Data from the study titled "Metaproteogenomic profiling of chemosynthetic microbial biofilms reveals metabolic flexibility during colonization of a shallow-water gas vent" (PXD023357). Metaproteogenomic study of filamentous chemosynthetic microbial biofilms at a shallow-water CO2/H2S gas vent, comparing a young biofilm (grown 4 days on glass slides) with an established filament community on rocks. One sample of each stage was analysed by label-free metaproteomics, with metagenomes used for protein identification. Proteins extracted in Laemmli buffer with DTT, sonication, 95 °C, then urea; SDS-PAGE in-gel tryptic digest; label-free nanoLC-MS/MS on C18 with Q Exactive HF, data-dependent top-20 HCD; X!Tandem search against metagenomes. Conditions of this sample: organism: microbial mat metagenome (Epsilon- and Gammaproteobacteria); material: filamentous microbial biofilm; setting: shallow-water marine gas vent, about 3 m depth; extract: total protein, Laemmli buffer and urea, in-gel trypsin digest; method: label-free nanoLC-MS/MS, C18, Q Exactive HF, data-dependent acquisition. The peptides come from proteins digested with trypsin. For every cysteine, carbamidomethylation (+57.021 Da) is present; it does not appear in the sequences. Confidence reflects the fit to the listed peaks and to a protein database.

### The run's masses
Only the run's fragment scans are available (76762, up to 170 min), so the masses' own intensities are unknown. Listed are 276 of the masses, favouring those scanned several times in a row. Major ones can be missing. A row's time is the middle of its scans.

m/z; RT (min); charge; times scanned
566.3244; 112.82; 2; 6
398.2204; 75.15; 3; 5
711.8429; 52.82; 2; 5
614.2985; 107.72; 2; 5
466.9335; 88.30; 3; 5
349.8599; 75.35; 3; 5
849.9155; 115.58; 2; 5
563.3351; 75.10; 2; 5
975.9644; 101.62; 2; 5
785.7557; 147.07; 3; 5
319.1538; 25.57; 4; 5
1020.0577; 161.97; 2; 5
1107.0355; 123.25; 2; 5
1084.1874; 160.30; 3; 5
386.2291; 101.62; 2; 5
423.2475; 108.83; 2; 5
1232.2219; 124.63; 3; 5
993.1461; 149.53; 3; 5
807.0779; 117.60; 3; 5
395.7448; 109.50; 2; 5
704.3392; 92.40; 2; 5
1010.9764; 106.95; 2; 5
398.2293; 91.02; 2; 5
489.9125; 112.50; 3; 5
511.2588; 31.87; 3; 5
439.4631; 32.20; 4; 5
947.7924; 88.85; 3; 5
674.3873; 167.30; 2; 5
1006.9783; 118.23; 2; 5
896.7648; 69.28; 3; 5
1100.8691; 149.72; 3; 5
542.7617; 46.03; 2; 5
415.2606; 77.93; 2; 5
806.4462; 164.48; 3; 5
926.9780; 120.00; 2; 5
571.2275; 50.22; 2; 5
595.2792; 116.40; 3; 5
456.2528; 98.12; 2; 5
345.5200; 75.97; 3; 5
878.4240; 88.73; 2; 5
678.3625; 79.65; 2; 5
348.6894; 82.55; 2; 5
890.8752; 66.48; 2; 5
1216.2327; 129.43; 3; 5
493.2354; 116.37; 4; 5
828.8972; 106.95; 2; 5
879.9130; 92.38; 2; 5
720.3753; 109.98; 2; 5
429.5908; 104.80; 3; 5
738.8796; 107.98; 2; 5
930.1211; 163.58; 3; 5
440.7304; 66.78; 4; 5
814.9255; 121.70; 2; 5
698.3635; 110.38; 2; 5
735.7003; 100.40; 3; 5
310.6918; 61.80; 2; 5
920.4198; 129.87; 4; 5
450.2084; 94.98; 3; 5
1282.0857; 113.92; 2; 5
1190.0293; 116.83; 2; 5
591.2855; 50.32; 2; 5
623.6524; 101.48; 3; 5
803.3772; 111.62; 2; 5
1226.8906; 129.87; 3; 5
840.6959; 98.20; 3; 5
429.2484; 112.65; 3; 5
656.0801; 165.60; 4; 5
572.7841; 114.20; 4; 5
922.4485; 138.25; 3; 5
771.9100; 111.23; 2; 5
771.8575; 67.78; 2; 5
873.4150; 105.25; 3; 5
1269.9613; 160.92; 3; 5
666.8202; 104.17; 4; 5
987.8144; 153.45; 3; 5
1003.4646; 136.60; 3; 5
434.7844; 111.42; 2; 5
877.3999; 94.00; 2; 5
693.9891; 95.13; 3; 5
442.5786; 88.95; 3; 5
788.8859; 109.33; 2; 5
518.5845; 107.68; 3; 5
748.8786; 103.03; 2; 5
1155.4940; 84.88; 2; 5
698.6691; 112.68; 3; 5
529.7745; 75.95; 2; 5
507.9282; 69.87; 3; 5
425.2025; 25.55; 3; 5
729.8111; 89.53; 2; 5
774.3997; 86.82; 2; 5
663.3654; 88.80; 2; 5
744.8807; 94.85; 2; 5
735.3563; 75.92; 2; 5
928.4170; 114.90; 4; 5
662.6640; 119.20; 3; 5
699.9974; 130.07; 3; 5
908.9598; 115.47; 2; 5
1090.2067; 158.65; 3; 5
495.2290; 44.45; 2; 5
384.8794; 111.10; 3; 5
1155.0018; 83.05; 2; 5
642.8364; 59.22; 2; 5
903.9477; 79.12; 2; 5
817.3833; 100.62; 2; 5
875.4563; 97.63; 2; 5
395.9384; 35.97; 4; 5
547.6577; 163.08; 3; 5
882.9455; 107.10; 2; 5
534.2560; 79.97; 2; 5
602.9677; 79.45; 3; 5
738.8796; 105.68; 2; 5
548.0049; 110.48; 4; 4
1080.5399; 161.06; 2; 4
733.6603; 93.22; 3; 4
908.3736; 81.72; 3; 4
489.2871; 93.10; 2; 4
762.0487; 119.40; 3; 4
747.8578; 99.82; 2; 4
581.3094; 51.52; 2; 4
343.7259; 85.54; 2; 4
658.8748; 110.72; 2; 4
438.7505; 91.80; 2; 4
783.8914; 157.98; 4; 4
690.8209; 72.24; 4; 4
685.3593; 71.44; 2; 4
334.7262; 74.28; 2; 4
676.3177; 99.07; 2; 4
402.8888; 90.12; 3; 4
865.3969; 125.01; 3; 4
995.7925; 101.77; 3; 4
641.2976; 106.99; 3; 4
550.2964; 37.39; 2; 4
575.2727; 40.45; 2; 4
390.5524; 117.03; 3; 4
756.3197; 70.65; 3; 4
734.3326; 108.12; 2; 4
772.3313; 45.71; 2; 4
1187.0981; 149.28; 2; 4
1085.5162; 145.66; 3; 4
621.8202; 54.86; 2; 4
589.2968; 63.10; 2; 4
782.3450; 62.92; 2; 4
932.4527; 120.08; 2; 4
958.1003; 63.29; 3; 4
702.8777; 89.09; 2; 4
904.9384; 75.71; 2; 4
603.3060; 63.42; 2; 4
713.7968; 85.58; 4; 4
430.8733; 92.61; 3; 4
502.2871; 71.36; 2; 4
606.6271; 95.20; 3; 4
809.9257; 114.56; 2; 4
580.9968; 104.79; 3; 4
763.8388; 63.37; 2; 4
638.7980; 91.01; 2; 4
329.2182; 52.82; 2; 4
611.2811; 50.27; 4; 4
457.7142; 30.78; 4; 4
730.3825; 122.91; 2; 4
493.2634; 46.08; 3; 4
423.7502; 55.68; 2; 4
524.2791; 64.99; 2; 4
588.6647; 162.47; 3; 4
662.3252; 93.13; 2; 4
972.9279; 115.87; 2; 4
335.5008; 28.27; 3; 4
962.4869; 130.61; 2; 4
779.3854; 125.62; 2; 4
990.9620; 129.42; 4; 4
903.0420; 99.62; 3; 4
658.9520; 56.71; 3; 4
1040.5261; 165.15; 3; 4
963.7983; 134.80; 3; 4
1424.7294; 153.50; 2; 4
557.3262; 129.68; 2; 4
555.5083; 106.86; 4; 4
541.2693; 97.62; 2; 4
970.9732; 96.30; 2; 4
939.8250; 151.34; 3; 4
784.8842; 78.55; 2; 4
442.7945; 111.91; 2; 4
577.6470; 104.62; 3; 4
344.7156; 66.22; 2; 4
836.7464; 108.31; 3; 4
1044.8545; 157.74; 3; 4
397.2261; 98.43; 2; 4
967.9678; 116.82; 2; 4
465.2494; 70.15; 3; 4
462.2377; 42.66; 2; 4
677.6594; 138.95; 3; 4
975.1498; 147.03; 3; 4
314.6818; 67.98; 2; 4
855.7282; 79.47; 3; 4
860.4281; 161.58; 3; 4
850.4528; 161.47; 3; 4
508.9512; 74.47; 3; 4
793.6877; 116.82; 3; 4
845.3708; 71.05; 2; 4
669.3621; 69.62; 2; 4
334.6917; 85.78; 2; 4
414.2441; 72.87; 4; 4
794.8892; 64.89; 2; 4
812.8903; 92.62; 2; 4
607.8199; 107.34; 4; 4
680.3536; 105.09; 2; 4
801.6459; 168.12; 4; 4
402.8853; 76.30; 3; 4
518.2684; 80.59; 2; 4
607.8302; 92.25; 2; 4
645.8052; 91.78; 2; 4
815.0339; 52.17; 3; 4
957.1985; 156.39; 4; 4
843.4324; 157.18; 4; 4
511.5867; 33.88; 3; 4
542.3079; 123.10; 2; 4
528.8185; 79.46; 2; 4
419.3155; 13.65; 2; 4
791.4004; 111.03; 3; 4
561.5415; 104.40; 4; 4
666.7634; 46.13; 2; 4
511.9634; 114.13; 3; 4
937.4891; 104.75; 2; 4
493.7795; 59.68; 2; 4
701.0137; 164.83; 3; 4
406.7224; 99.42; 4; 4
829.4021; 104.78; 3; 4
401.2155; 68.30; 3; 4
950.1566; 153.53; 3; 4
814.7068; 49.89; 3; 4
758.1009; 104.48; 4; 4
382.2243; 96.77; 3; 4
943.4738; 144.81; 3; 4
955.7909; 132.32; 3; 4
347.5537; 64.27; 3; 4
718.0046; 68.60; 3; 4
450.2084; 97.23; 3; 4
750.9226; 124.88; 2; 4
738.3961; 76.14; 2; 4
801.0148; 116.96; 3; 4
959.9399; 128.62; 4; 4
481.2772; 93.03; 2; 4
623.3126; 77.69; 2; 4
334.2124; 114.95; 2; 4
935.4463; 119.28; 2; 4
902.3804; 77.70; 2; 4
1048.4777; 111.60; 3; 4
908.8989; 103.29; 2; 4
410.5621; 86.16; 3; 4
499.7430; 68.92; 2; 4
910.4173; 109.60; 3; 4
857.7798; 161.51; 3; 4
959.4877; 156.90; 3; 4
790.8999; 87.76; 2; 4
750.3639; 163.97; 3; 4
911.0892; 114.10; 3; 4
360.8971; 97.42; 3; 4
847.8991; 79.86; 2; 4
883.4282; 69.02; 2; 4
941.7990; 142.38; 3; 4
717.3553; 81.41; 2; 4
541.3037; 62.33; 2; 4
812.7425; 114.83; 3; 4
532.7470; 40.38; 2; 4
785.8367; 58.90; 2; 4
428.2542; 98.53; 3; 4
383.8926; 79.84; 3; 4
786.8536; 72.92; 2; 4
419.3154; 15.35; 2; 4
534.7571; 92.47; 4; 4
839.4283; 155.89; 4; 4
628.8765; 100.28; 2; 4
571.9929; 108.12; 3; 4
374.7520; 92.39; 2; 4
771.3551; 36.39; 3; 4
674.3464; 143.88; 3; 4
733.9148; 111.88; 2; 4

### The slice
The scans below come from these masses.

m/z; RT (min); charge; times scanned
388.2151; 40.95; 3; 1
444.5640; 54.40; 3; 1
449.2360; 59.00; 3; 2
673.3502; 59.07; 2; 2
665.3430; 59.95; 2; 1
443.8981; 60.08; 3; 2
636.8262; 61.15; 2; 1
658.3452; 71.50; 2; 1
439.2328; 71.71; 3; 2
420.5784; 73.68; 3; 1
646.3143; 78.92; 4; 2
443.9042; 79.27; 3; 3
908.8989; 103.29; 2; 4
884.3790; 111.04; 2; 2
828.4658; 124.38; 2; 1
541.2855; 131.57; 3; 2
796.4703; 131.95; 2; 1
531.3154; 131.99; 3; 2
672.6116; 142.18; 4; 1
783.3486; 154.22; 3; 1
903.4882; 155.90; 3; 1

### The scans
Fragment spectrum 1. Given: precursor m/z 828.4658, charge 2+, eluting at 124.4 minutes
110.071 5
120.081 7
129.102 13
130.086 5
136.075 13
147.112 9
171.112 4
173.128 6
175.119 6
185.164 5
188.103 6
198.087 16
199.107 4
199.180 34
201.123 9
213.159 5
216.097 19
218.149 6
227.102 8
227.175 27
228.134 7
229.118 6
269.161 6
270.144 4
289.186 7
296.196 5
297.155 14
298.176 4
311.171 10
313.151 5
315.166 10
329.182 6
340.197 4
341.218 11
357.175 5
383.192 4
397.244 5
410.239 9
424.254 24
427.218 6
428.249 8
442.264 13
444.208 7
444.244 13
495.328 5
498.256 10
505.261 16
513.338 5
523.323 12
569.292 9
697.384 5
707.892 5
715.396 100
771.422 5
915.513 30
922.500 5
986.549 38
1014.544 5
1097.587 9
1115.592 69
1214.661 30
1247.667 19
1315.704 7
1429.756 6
Fragment annotation:
129.102  y1-18
130.086  y1-17
147.112  y1
188.103  int NT-28
198.087  int NT-18
199.180  a2
201.123  y2-17
216.097  int NT
218.149  y2
227.175  b2
228.134  int IN
229.118  int VE
289.186  y3
297.155  int NTV-18
298.176  int SIP
311.171  int INT-18
315.166  int NTV
329.182  int INT
341.218  b3
424.254  b4-18
427.218  int PLSE
428.249  int INTV
442.264  b4
444.208  int NTVE
498.256  int PLSEA
505.261  y5
523.323  b5-18
569.292  int PLSEAA
697.384  y7-18
715.396  y7
915.513  y9
986.549  y10
1097.587  y11-18
1115.592  y11
1214.661  y12
1315.704  y13
1429.756  y14
Call: LINTVEASIPLSEAAK
Confidence in the match: 99%

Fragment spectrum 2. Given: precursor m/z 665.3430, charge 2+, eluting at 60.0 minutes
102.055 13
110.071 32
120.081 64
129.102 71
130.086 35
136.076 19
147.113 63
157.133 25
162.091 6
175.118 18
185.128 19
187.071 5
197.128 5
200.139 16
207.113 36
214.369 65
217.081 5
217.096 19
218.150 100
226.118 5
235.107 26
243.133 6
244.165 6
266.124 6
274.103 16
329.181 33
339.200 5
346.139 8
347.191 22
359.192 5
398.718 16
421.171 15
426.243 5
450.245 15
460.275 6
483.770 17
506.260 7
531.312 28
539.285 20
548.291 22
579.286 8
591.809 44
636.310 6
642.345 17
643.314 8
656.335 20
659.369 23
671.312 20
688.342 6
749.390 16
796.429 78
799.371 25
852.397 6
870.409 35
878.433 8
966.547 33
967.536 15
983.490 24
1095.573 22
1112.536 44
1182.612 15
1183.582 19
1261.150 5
Fragment annotation:
102.055  immonium E
110.071  immonium H
120.081  immonium F
129.102  y1-18
130.086  y1-17
147.113  y1
157.133  int AI-28
185.128  int AI
187.071  int EG
200.139  y2-18
207.113  a2
217.081  int SE
217.096  b2-18
218.150  y2
235.107  b2
243.133  int IE
266.124  int HQ
274.103  int SEG
329.181  y3-18
346.139  b3-18
347.191  y3
398.718  y7(2+)
421.171  b4
450.245  int LHQA
460.275  y4
483.770  y9(2+)
531.312  y5
539.285  y10-18(2+)
548.291  y10(2+)
591.809  y11(2+)
642.345  y6-17
643.314  a6
656.335  precursor-18(2+)
659.369  y6
671.312  b6
796.429  y7
799.371  b7
852.397  b8-18
870.409  b8
983.490  b9
1095.573  y10
1112.536  b10
1182.612  y11
1183.582  b11
Call: FSEGLHQAIEAK
Confidence in the match: 55%
Other candidates: FSEGLHQALEAK 45%

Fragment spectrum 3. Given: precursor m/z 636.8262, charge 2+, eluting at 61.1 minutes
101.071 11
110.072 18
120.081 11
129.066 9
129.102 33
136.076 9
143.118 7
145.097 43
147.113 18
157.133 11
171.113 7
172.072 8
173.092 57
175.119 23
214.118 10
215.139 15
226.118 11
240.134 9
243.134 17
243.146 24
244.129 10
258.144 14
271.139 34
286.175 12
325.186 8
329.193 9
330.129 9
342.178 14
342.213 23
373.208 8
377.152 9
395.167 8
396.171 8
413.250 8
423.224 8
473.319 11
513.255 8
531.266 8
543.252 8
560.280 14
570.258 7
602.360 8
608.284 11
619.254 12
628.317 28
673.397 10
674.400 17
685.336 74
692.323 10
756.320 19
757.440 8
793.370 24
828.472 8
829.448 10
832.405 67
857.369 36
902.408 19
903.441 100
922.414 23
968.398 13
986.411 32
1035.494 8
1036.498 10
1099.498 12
Fragment annotation:
101.071  immonium Q
120.081  immonium F
129.102  a2
172.072  int GGG
175.119  y1
214.118  b3
243.146  a4
271.139  b4
513.255  y4-18
531.266  y4
628.317  y5
685.336  y6
832.405  y7
903.441  y8
Call: VGGGVAFGPQNNR
Confidence in the match: 99%

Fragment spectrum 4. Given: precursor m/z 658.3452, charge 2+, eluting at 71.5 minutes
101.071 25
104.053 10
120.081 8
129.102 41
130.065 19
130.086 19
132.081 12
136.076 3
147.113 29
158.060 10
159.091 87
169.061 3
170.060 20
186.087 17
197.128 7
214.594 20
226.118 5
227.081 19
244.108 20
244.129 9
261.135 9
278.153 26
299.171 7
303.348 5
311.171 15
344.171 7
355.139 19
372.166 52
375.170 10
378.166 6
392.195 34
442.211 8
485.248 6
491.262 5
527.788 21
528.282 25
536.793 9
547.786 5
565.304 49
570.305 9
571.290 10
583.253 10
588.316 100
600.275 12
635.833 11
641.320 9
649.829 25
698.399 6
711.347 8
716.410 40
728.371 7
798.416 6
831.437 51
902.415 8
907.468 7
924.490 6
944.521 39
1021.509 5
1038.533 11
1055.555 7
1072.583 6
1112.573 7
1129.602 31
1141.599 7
Fragment annotation:
101.071  immonium Q
104.053  immonium M
129.102  y1-18
130.086  y1-17
147.113  y1
159.091  immonium W
186.087  int GQ
197.128  int PV
244.108  b2
244.129  int DK
278.153  y2
299.171  int GQL
311.171  int PVN
344.171  a3
355.139  b3-17
372.166  b3
375.170  y3-17
392.195  y3
442.211  int PVNM
485.248  b4
491.262  y4
527.788  y9-18(2+)
528.282  y9-17(2+)
536.793  y9(2+)
565.304  y10(2+)
571.290  y5-17
583.253  b5-17
588.316  y5
600.275  b5
649.829  precursor-17(2+)
711.347  b6-17
716.410  y6
728.371  b6
831.437  y7
907.468  b8-17
924.490  b8
944.521  y8
1021.509  b9-17
1038.533  b9
1055.555  y9-17
1072.583  y9
1112.573  y10-17
1129.602  y10
Call: WGQLDKPVNMK
Confidence in the match: 99%

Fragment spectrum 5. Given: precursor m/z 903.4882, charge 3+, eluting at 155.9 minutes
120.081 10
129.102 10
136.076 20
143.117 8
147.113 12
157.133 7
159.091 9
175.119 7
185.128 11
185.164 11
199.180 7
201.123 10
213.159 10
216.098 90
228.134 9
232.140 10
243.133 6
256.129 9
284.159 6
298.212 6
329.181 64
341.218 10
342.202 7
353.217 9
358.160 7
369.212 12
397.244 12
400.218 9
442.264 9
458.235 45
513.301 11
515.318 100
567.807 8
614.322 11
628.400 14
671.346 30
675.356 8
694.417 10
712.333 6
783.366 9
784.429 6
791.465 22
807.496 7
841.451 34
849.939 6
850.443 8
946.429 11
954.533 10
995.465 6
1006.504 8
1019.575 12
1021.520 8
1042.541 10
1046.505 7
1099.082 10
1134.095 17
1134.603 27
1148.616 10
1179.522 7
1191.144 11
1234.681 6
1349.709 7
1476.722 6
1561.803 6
Fragment annotation:
129.102  y1-18
136.076  immonium Y
147.113  y1
157.133  int IA-28
185.128  int IA
201.123  y4-17(2+)
216.098  b2
228.134  int NL
243.133  int LE
256.129  int PSA
298.212  int LIA
329.181  b3
341.218  int NLI
358.160  int LED
369.212  int IPSA
442.264  b4
513.301  b5
515.318  y5
628.400  y6
791.465  y7
849.939  y15(2+)
850.443  y15(2+) 13C
1019.575  y9
1134.095  y21(2+)
1134.603  y21(2+) 13C
1148.616  y10
1561.803  y14
Call: TNLIAIALEAHDANLEDIYIPSALK
Confidence in the match: 99%

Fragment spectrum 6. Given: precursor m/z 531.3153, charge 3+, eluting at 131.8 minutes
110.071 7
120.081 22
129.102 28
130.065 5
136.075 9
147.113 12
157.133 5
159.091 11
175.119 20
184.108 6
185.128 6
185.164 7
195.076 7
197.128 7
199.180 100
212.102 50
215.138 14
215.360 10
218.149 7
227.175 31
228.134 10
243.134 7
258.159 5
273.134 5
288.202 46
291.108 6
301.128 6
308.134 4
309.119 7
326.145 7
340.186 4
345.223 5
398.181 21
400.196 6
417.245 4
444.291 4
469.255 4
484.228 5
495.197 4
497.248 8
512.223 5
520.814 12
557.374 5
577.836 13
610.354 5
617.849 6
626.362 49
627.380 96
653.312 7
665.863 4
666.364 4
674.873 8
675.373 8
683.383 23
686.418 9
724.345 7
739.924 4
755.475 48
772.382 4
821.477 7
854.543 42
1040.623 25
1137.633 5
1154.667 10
Fragment annotation:
159.091  immonium W
175.119  y1
184.108  int NP-28
199.180  a2
212.102  int NP
215.138  int LE-28
227.175  b2
228.134  int LN
243.134  int LE
273.134  int NW-28
288.202  y2
301.128  int NW
326.145  int NPN
340.186  int PLE
398.181  int PNW
400.196  int NWV
417.245  y3
497.248  int PNWV
512.223  int NPNW
520.814  y8(2+)
577.836  y9(2+)
610.354  y5-17
617.849  y10-17(2+)
626.362  y10(2+)
627.380  y5
674.873  y11-17(2+)
675.373  y11-17(2+) 13C
683.383  y11(2+)
739.924  y12(2+)
755.475  y6
854.543  y7
1040.623  y8
1137.633  y9-17
1154.667  y9
Call: LLNPNWVKPLEIR
Confidence in the match: 99%

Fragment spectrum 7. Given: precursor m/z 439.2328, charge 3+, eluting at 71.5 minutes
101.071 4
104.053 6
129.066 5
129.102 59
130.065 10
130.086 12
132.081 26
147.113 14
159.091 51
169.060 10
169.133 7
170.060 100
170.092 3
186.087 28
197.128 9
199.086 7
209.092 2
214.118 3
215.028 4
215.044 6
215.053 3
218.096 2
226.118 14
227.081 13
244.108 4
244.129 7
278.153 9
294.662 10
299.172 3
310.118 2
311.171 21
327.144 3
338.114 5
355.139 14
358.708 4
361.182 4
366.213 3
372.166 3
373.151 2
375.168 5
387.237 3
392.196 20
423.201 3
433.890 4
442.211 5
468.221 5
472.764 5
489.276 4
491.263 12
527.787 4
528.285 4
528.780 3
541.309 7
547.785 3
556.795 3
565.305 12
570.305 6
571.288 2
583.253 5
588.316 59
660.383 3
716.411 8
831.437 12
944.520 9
Same neutral mass as scan 4, at another charge and at about the same time. Recurring here: scan 4's y2, y3, y4, y5, y6, y7, y8 and y10(2+).
Fragment annotation:
101.071  immonium Q
104.053  immonium M
129.102  y1-18
130.086  y1-17
147.113  y1
159.091  immonium W
169.133  int PV-28
186.087  int GQ
197.128  int PV
214.118  int VN
244.108  b2
244.129  int DK
278.153  y2
294.662  y5(2+)
299.172  int GQL
311.171  int PVN
355.139  b3-17
358.708  y6(2+)
372.166  b3
375.168  y3-17
392.196  y3
442.211  int PVNM
468.221  b4-17
472.764  y8(2+)
491.263  y4
527.787  y9-18(2+)
528.285  y9-17(2+)
556.795  y10-17(2+)
565.305  y10(2+)
571.288  y5-17
583.253  b5-17
588.316  y5
716.411  y6
831.437  y7
944.520  y8
Call: WGQLDKPVNMK
Confidence in the match: 99%

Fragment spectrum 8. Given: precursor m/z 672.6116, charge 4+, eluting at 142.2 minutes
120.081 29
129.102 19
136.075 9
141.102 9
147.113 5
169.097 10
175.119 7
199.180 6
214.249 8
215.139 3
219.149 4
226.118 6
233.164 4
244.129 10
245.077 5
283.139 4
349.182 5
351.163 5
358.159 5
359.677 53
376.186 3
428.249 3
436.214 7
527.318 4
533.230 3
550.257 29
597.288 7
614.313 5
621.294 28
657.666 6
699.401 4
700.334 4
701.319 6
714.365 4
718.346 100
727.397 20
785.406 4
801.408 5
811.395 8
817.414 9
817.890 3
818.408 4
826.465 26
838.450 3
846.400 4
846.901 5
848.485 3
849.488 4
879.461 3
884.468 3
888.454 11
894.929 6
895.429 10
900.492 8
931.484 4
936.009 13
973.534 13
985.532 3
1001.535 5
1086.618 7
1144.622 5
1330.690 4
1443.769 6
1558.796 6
Fragment annotation:
120.081  immonium F
141.102  int PA-28
169.097  int PA
175.119  y1
244.129  int DK
245.077  int DE
283.139  int PAN
349.182  y3
351.163  y7-17(2+)
358.159  int IDE
359.677  y7(2+)
376.186  int FID
428.249  int DKIA
436.214  y4
533.230  y5-17
550.257  y5
597.288  b6-17
614.313  b6
621.294  y6
699.401  a7
700.334  y7-18
701.319  y7-17
718.346  y7
727.397  b7
801.408  y15(2+)
817.414  y8
826.465  b8
888.454  y9
900.492  b16(2+)
931.484  y17(2+)
936.009  b17(2+)
973.534  b9
1001.535  y10
1086.618  b10
1330.690  b12
1443.769  b13
1558.796  b14
Call: KIEEGGIVFIDEIDKIAVPANSSSR
Confidence in the match: 99%

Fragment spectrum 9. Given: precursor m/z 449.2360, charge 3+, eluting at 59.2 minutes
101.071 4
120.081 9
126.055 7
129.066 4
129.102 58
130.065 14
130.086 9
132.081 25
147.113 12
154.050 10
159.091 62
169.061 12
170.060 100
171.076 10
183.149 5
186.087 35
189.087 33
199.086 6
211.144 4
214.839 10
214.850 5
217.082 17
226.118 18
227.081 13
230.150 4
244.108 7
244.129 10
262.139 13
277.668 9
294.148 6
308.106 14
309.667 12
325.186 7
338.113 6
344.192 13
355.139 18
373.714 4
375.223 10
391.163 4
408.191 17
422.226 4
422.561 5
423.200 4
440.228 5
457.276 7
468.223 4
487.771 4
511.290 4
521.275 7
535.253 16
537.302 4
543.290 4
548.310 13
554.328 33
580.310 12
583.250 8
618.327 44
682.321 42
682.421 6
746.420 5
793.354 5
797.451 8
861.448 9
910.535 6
Fragment annotation: none
Call: unidentified

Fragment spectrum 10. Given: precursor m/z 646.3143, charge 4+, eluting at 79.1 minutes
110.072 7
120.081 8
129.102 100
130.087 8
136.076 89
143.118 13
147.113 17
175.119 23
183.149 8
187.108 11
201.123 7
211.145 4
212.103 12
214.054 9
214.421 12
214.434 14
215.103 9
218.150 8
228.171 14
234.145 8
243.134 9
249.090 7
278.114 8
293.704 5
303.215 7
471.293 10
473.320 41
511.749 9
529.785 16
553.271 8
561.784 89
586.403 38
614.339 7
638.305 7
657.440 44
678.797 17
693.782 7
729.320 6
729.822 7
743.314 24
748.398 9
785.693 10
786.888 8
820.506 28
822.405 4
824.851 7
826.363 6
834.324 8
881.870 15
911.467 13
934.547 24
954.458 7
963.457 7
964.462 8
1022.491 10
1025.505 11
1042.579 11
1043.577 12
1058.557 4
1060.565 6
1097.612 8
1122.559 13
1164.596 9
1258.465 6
Fragment annotation:
110.072  immonium H
136.076  immonium Y
175.119  y1
211.145  b2-17
228.171  b2
243.134  int IE
278.114  int YN
293.704  y5(2+)
303.215  y2
473.320  y4
586.403  y5
657.440  y6
678.797  b13(2+)
743.314  b14(2+)
785.693  y21(3+)
786.888  y14(2+)
820.506  y7
822.405  y15(2+)
824.851  b15(2+)
881.870  b16(2+)
934.547  y8
1097.612  y9
Call: VKIEGHCDASGSDEYNYALGLKR
Confidence in the match: 99%

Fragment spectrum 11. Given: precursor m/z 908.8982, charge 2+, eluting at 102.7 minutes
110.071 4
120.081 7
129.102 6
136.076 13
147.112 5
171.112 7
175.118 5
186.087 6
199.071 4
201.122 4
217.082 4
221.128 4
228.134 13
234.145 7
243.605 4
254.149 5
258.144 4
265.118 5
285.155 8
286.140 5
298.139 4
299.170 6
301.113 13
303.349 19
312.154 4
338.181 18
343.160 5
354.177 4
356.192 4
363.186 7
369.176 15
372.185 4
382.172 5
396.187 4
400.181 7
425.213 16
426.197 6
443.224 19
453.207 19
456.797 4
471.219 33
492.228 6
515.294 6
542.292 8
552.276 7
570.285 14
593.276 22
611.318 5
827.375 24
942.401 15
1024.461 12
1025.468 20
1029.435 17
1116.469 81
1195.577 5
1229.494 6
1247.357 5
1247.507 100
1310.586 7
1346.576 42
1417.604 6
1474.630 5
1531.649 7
Fragment annotation:
120.081  immonium F
129.102  y1-18
147.112  y1
171.112  int GL
186.087  int GGA
199.071  int ES-18
217.082  int ES
228.134  int GLG
234.145  y2
258.144  a3
285.155  int GLGG
286.140  b3
299.170  int LGGA
343.160  b4
363.186  y3
372.185  a5
382.172  b5-18
400.181  b5
443.224  a6
453.207  b6-18
471.219  b6
492.228  y4
542.292  a7
552.276  b7-18
570.285  b7
593.276  y5
827.375  y7
942.401  y8
1029.435  y9
1116.469  y10
1229.494  y11-18
1247.507  y11
1346.576  y12
1417.604  y13
1474.630  y14
1531.649  y15
Call: DGLGGAVMSSDSFTEESK
Confidence in the match: 99%

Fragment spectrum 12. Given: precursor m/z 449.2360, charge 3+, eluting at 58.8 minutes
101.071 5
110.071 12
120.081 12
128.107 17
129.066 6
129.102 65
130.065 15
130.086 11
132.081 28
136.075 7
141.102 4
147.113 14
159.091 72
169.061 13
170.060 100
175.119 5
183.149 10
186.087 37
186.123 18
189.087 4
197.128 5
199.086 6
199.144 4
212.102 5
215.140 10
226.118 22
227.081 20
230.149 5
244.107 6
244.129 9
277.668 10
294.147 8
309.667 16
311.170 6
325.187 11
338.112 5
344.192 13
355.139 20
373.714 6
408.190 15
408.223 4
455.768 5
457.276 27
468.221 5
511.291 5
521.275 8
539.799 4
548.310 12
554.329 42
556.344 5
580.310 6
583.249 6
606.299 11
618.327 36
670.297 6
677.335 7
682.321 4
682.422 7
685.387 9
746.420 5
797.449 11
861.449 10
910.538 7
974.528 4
Fragment annotation: none
Call: no confident match

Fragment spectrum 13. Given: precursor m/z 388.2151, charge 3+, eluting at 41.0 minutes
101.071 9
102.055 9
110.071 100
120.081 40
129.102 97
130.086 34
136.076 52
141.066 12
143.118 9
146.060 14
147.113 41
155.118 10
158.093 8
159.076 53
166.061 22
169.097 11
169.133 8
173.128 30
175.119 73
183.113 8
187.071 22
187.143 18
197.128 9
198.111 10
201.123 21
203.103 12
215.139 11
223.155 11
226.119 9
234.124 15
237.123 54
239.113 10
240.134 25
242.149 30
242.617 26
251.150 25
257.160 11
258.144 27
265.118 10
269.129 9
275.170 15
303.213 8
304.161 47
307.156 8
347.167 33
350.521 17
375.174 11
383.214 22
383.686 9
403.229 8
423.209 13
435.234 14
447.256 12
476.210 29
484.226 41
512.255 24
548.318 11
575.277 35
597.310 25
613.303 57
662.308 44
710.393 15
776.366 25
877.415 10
Fragment annotation:
110.071  immonium H
158.093  y1-17
175.119  y1
223.155  a2
242.617  y4(2+)
251.150  b2
347.167  y3
350.521  y9(3+)
435.234  b4-18
484.226  y4
548.318  b5-18
597.310  y5
710.393  y6
Call: IHTTIIHGDR
Confidence in the match: 98%
Likely interfering peptide: DAVTYTEHAR/3 at m/z 388.19, with b2 187.071, y3 383.214, y4 512.255, y5 613.303, y6 776.366, y7 877.415

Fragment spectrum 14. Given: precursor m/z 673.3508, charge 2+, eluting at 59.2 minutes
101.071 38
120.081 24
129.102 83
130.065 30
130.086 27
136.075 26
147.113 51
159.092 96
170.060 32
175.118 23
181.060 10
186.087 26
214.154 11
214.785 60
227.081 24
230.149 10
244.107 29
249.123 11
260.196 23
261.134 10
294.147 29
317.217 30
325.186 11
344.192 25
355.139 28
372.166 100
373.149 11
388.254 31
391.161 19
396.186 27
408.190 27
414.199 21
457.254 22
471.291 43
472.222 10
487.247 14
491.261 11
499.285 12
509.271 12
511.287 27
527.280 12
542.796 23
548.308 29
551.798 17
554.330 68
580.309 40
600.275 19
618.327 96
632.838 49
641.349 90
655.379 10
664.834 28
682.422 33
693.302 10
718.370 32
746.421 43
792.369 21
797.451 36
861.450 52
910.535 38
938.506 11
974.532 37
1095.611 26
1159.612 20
Fragment annotation: none
Call: no reliable match

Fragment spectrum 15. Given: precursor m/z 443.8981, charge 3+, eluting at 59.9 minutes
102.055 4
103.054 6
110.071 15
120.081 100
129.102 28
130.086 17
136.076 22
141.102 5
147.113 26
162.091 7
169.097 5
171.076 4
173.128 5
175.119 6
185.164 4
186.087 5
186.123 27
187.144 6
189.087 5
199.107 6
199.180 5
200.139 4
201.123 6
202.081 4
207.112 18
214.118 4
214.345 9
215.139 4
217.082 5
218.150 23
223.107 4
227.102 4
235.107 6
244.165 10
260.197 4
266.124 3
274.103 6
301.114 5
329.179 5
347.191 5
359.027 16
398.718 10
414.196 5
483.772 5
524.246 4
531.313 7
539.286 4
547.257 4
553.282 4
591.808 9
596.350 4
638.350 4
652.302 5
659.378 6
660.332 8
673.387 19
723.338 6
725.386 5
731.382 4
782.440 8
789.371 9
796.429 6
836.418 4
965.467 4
Fragment annotation:
102.055  immonium E
110.071  immonium H
120.081  immonium F
129.102  y1-18
130.086  y1-17
147.113  y1
189.087  int SE-28
200.139  y2-18
201.123  y2-17
207.112  a2
217.082  int SE
218.150  y2
235.107  b2
266.124  int HQ
274.103  int SEG
329.179  y3-18
347.191  y3
398.718  y7(2+)
483.772  y9(2+)
531.313  y5
539.286  y10-18(2+)
591.808  y11(2+)
796.429  y7
Call: FSEGLHQAIEAK
Confidence in the match: 55%
Other candidates: FSEGLHQALEAK 45%

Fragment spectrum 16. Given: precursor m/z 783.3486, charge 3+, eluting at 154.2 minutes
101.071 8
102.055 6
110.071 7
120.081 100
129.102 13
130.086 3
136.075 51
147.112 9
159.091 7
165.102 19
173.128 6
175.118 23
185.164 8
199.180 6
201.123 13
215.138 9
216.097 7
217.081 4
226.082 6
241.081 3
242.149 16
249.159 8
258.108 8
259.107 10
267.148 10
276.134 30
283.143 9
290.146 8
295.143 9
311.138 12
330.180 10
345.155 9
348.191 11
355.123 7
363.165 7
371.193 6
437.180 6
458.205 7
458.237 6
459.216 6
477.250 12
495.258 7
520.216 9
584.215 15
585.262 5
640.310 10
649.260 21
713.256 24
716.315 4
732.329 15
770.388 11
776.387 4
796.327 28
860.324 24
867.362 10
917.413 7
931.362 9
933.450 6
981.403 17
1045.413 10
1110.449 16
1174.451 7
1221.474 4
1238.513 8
Fragment annotation:
101.071  immonium Q
102.055  immonium E
120.081  immonium F
136.075  immonium Y
173.128  int SL-28
175.118  y1
201.123  int SL
216.097  int QS
242.149  int LQ
258.108  int QE
259.107  b2-17
267.148  int FF-28
276.134  b2
283.143  int FY-28
290.146  y2
295.143  int FF
311.138  int FY
330.180  int SLF-18
345.155  b3-18
348.191  int SLF
363.165  b3
371.193  int LQE
437.180  y3
458.205  int FFY
458.237  b4-18
495.258  int SLFF
520.216  y4-64
584.215  y4
649.260  y5-64
713.256  y5
770.388  b6
796.327  y6-64
860.324  y6
867.362  y7-64
931.362  y7
933.450  b7
981.403  y8-64
1045.413  y8
1110.449  y9-64
1174.451  y9
1238.513  y10-64
Call: FQSLFFYLQENAFEM(ox)M(ox)DR
Confidence in the match: 99%

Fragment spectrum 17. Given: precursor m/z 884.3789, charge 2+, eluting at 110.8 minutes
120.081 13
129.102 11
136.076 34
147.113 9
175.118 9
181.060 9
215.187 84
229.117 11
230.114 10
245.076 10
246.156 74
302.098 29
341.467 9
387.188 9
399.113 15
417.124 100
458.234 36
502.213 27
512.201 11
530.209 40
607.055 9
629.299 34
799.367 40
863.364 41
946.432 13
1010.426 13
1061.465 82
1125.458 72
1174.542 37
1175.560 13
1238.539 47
Fragment annotation:
120.081  immonium F
175.118  y1
229.117  int DI
245.076  int ED
246.156  y2
302.098  b3
399.113  b4-18
417.124  b4
458.234  y4
502.213  a5
512.201  b5-18
530.209  b5
629.299  y6
799.367  y8-64
863.364  y8
946.432  y9-64
1010.426  y9
1061.465  y10-64
1125.458  y10
1174.542  y11-64
1238.539  y11
Call: DGEDIIDFSM(ox)GNPDAR
Confidence in the match: 99%

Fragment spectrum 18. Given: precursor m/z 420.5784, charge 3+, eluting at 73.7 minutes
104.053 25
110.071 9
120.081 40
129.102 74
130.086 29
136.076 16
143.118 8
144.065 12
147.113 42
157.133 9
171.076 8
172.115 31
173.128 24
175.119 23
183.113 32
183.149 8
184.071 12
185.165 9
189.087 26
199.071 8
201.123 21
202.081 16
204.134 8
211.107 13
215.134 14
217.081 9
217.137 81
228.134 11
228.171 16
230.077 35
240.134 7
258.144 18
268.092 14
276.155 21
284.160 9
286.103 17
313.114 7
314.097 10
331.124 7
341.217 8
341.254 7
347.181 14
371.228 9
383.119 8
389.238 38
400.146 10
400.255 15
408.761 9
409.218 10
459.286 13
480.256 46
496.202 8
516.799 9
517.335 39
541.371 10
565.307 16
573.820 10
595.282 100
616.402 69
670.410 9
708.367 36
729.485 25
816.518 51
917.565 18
Fragment annotation:
129.102  y1-18
130.086  y1-17
147.113  y1
211.107  b2-17
228.134  b2
258.144  y2-18
276.155  y2
313.114  int NDT-18
331.124  int NDT
341.254  int VKL
371.228  y3-18
389.238  y3
408.761  y7(2+)
459.286  y8(2+)
516.799  y9(2+)
517.335  y4
565.307  y10-17(2+)
573.820  y10(2+)
616.402  y5
816.518  y7
917.565  y8
Call: LNDTTVVKLEK
Confidence in the match: 99%

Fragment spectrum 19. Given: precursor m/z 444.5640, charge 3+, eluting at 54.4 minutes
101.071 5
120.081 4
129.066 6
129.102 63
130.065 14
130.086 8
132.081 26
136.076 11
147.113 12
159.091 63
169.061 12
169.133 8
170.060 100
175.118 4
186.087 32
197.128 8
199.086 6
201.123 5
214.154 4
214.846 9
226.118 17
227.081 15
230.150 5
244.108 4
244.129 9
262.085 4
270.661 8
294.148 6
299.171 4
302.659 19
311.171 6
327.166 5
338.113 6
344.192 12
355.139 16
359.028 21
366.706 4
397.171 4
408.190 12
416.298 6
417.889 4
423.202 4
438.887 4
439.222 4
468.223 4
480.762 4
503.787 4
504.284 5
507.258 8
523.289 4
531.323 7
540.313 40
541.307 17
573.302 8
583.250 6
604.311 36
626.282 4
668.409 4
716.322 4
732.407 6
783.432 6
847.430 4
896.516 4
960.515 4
Compared with scan 7, the neutral mass is about 15.99 Da heavier. The peaks in common include that scan's b2 and y1. Moved by the same mass, divided by the ion's charge: that scan's y2 to 294.148, y3 to 408.190, y4 to 507.258, y5 to 604.311, y5(2+) to 302.659.
Fragment annotation:
101.071  immonium Q
129.102  y1-18
130.086  y1-17
147.113  y1
159.091  immonium W
230.150  y2-64
244.108  b2
270.661  y5-64(2+)
294.148  y2
299.171  int GQL
302.659  y5(2+)
311.171  int PVN
344.192  y3-64
355.139  b3-17
366.706  y6(2+)
408.190  y3
438.887  precursor-17(3+)
439.222  precursor-17(3+) 13C
468.223  b4-17
480.762  y8(2+)
507.258  y4
540.313  y5-64
573.302  y10(2+)
583.250  b5-17
604.311  y5
668.409  y6-64
732.407  y6
783.432  y7-64
847.430  y7
896.516  y8-64
960.515  y8
Call: WGQLDKPVNM(ox)K
Confidence in the match: 99%

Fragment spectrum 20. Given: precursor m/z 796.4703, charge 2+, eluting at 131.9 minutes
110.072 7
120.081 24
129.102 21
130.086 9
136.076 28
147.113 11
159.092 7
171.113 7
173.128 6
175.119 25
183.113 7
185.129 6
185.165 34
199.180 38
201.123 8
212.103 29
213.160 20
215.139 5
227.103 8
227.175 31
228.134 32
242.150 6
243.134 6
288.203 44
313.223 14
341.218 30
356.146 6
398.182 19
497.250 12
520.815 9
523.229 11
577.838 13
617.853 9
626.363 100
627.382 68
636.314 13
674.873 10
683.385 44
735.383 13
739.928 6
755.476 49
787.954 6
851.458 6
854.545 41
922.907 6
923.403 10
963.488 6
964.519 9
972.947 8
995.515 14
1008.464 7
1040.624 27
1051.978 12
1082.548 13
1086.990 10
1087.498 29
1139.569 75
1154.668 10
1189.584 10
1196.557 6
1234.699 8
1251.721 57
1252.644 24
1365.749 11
The same neutral mass as scan 6, at another charge and at about the same time. The peaks in common include scan 6's y7, y8, y8(2+), y9, y9(2+), y10(2+), y11(2+) and y12(2+).
Fragment annotation:
159.092  immonium W
175.119  y1
199.180  a2
212.103  int NP
215.139  int LE-28
227.175  b2
228.134  int LN
243.134  int LE
288.203  y2
313.223  a3
341.218  b3
398.182  int PNW
497.250  int PNWV
520.815  y8(2+)
577.838  y9(2+)
617.853  y10-17(2+)
626.363  y10(2+)
627.382  y5
674.873  y11-17(2+)
683.385  y11(2+)
739.928  y12(2+)
755.476  y6
787.954  precursor-17(2+)
854.545  y7
1040.624  y8
1154.668  y9
1234.699  y10-17
1251.721  y10
Call: LLNPNWVKPLEIR
Confidence in the match: 99%

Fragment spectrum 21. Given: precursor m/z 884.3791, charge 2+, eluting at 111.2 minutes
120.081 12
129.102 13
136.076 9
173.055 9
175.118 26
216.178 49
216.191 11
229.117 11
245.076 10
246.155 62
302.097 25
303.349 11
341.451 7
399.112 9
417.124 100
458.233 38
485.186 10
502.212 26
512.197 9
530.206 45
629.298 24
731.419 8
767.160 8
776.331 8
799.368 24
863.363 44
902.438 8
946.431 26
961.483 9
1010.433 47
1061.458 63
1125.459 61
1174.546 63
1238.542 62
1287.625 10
The same precursor as scan 17 and at about the same time. Recurring here: scan 17's y1, y2, y4, y6, y8, y9, y10 and y11.
Fragment annotation:
120.081  immonium F
173.055  b2
175.118  y1
229.117  int DI
245.076  int ED
246.155  y2
302.097  b3
399.112  b4-18
417.124  b4
458.233  y4
502.212  a5
512.197  b5-18
530.206  b5
629.298  y6
776.331  y7
799.368  y8-64
863.363  y8
946.431  y9-64
1010.433  y9
1061.458  y10-64
1125.459  y10
1174.546  y11-64
1238.542  y11
1287.625  y12-64
Call: DGEDIIDFSM(ox)GNPDAR
Confidence in the match: 99%

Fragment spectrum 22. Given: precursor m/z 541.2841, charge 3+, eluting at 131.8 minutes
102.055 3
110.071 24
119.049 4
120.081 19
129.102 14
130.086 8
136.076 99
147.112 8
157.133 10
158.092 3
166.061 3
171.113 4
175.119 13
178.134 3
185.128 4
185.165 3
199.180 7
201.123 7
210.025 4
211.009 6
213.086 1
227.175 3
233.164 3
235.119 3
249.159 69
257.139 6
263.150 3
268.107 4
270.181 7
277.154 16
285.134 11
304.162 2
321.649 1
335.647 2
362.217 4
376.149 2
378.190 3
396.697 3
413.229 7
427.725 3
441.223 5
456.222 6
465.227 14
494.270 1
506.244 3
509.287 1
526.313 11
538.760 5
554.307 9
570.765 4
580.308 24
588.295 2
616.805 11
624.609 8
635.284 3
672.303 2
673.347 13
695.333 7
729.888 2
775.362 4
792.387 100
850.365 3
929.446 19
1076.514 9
Fragment annotation:
102.055  immonium E
110.071  immonium H
120.081  immonium F
136.076  immonium Y
158.092  y1-17
171.113  int LG
175.119  y1
199.180  int LL-28
213.086  int PD
227.175  int LL
235.119  int HP
249.159  a2
257.139  int FH-28
270.181  int LGV
277.154  b2
285.134  int FH
304.162  y2
376.149  int PDY
396.697  y6(2+)
441.223  int GVFH
456.222  y7-18(2+)
465.227  y7(2+)
538.760  y8(2+)
580.308  y4
588.295  y9(2+)
616.805  y10(2+)
673.347  y11(2+)
695.333  y5
729.888  y12(2+)
775.362  y6-17
792.387  y6
929.446  y7
1076.514  y8
Call: YLLGVFHPDYIER
Confidence in the match: 99%

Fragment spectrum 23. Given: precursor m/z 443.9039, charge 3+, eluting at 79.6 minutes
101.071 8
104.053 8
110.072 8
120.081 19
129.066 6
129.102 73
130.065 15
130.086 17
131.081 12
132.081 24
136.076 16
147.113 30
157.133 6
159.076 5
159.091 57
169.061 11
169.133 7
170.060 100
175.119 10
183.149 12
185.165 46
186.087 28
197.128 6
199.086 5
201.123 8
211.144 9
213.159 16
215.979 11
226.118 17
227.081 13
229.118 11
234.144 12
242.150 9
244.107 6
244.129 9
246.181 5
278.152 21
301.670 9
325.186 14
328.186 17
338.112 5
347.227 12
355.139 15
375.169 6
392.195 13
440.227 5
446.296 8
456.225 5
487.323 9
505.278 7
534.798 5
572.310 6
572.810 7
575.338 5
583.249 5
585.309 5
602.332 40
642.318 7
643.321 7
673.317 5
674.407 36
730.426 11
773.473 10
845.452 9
Fragment annotation: none
Call: no reliable match

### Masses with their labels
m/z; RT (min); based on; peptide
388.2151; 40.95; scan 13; IHTTIIHGDR
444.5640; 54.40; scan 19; WGQLDKPVNM(ox)K
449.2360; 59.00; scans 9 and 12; unlabelled
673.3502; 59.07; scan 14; unlabelled
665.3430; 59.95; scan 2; FSEGLHQAIEAK (I or L uncertain)
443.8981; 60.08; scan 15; FSEGLHQAIEAK (I or L uncertain)
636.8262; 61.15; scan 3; VGGGVAFGPQNNR
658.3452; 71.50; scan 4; WGQLDKPVNMK
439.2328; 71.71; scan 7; WGQLDKPVNMK
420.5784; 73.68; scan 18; LNDTTVVKLEK
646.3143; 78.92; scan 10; VKIEGHCDASGSDEYNYALGLKR
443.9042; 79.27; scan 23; unlabelled
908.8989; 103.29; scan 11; DGLGGAVMSSDSFTEESK
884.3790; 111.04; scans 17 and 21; DGEDIIDFSM(ox)GNPDAR
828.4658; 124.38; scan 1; LINTVEASIPLSEAAK
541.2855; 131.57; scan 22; YLLGVFHPDYIER
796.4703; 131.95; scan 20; LLNPNWVKPLEIR
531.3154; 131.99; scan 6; LLNPNWVKPLEIR
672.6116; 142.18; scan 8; KIEEGGIVFIDEIDKIAVPANSSSR
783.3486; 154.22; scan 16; FQSLFFYLQENAFEM(ox)M(ox)DR
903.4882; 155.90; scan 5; TNLIAIALEAHDANLEDIYIPSALK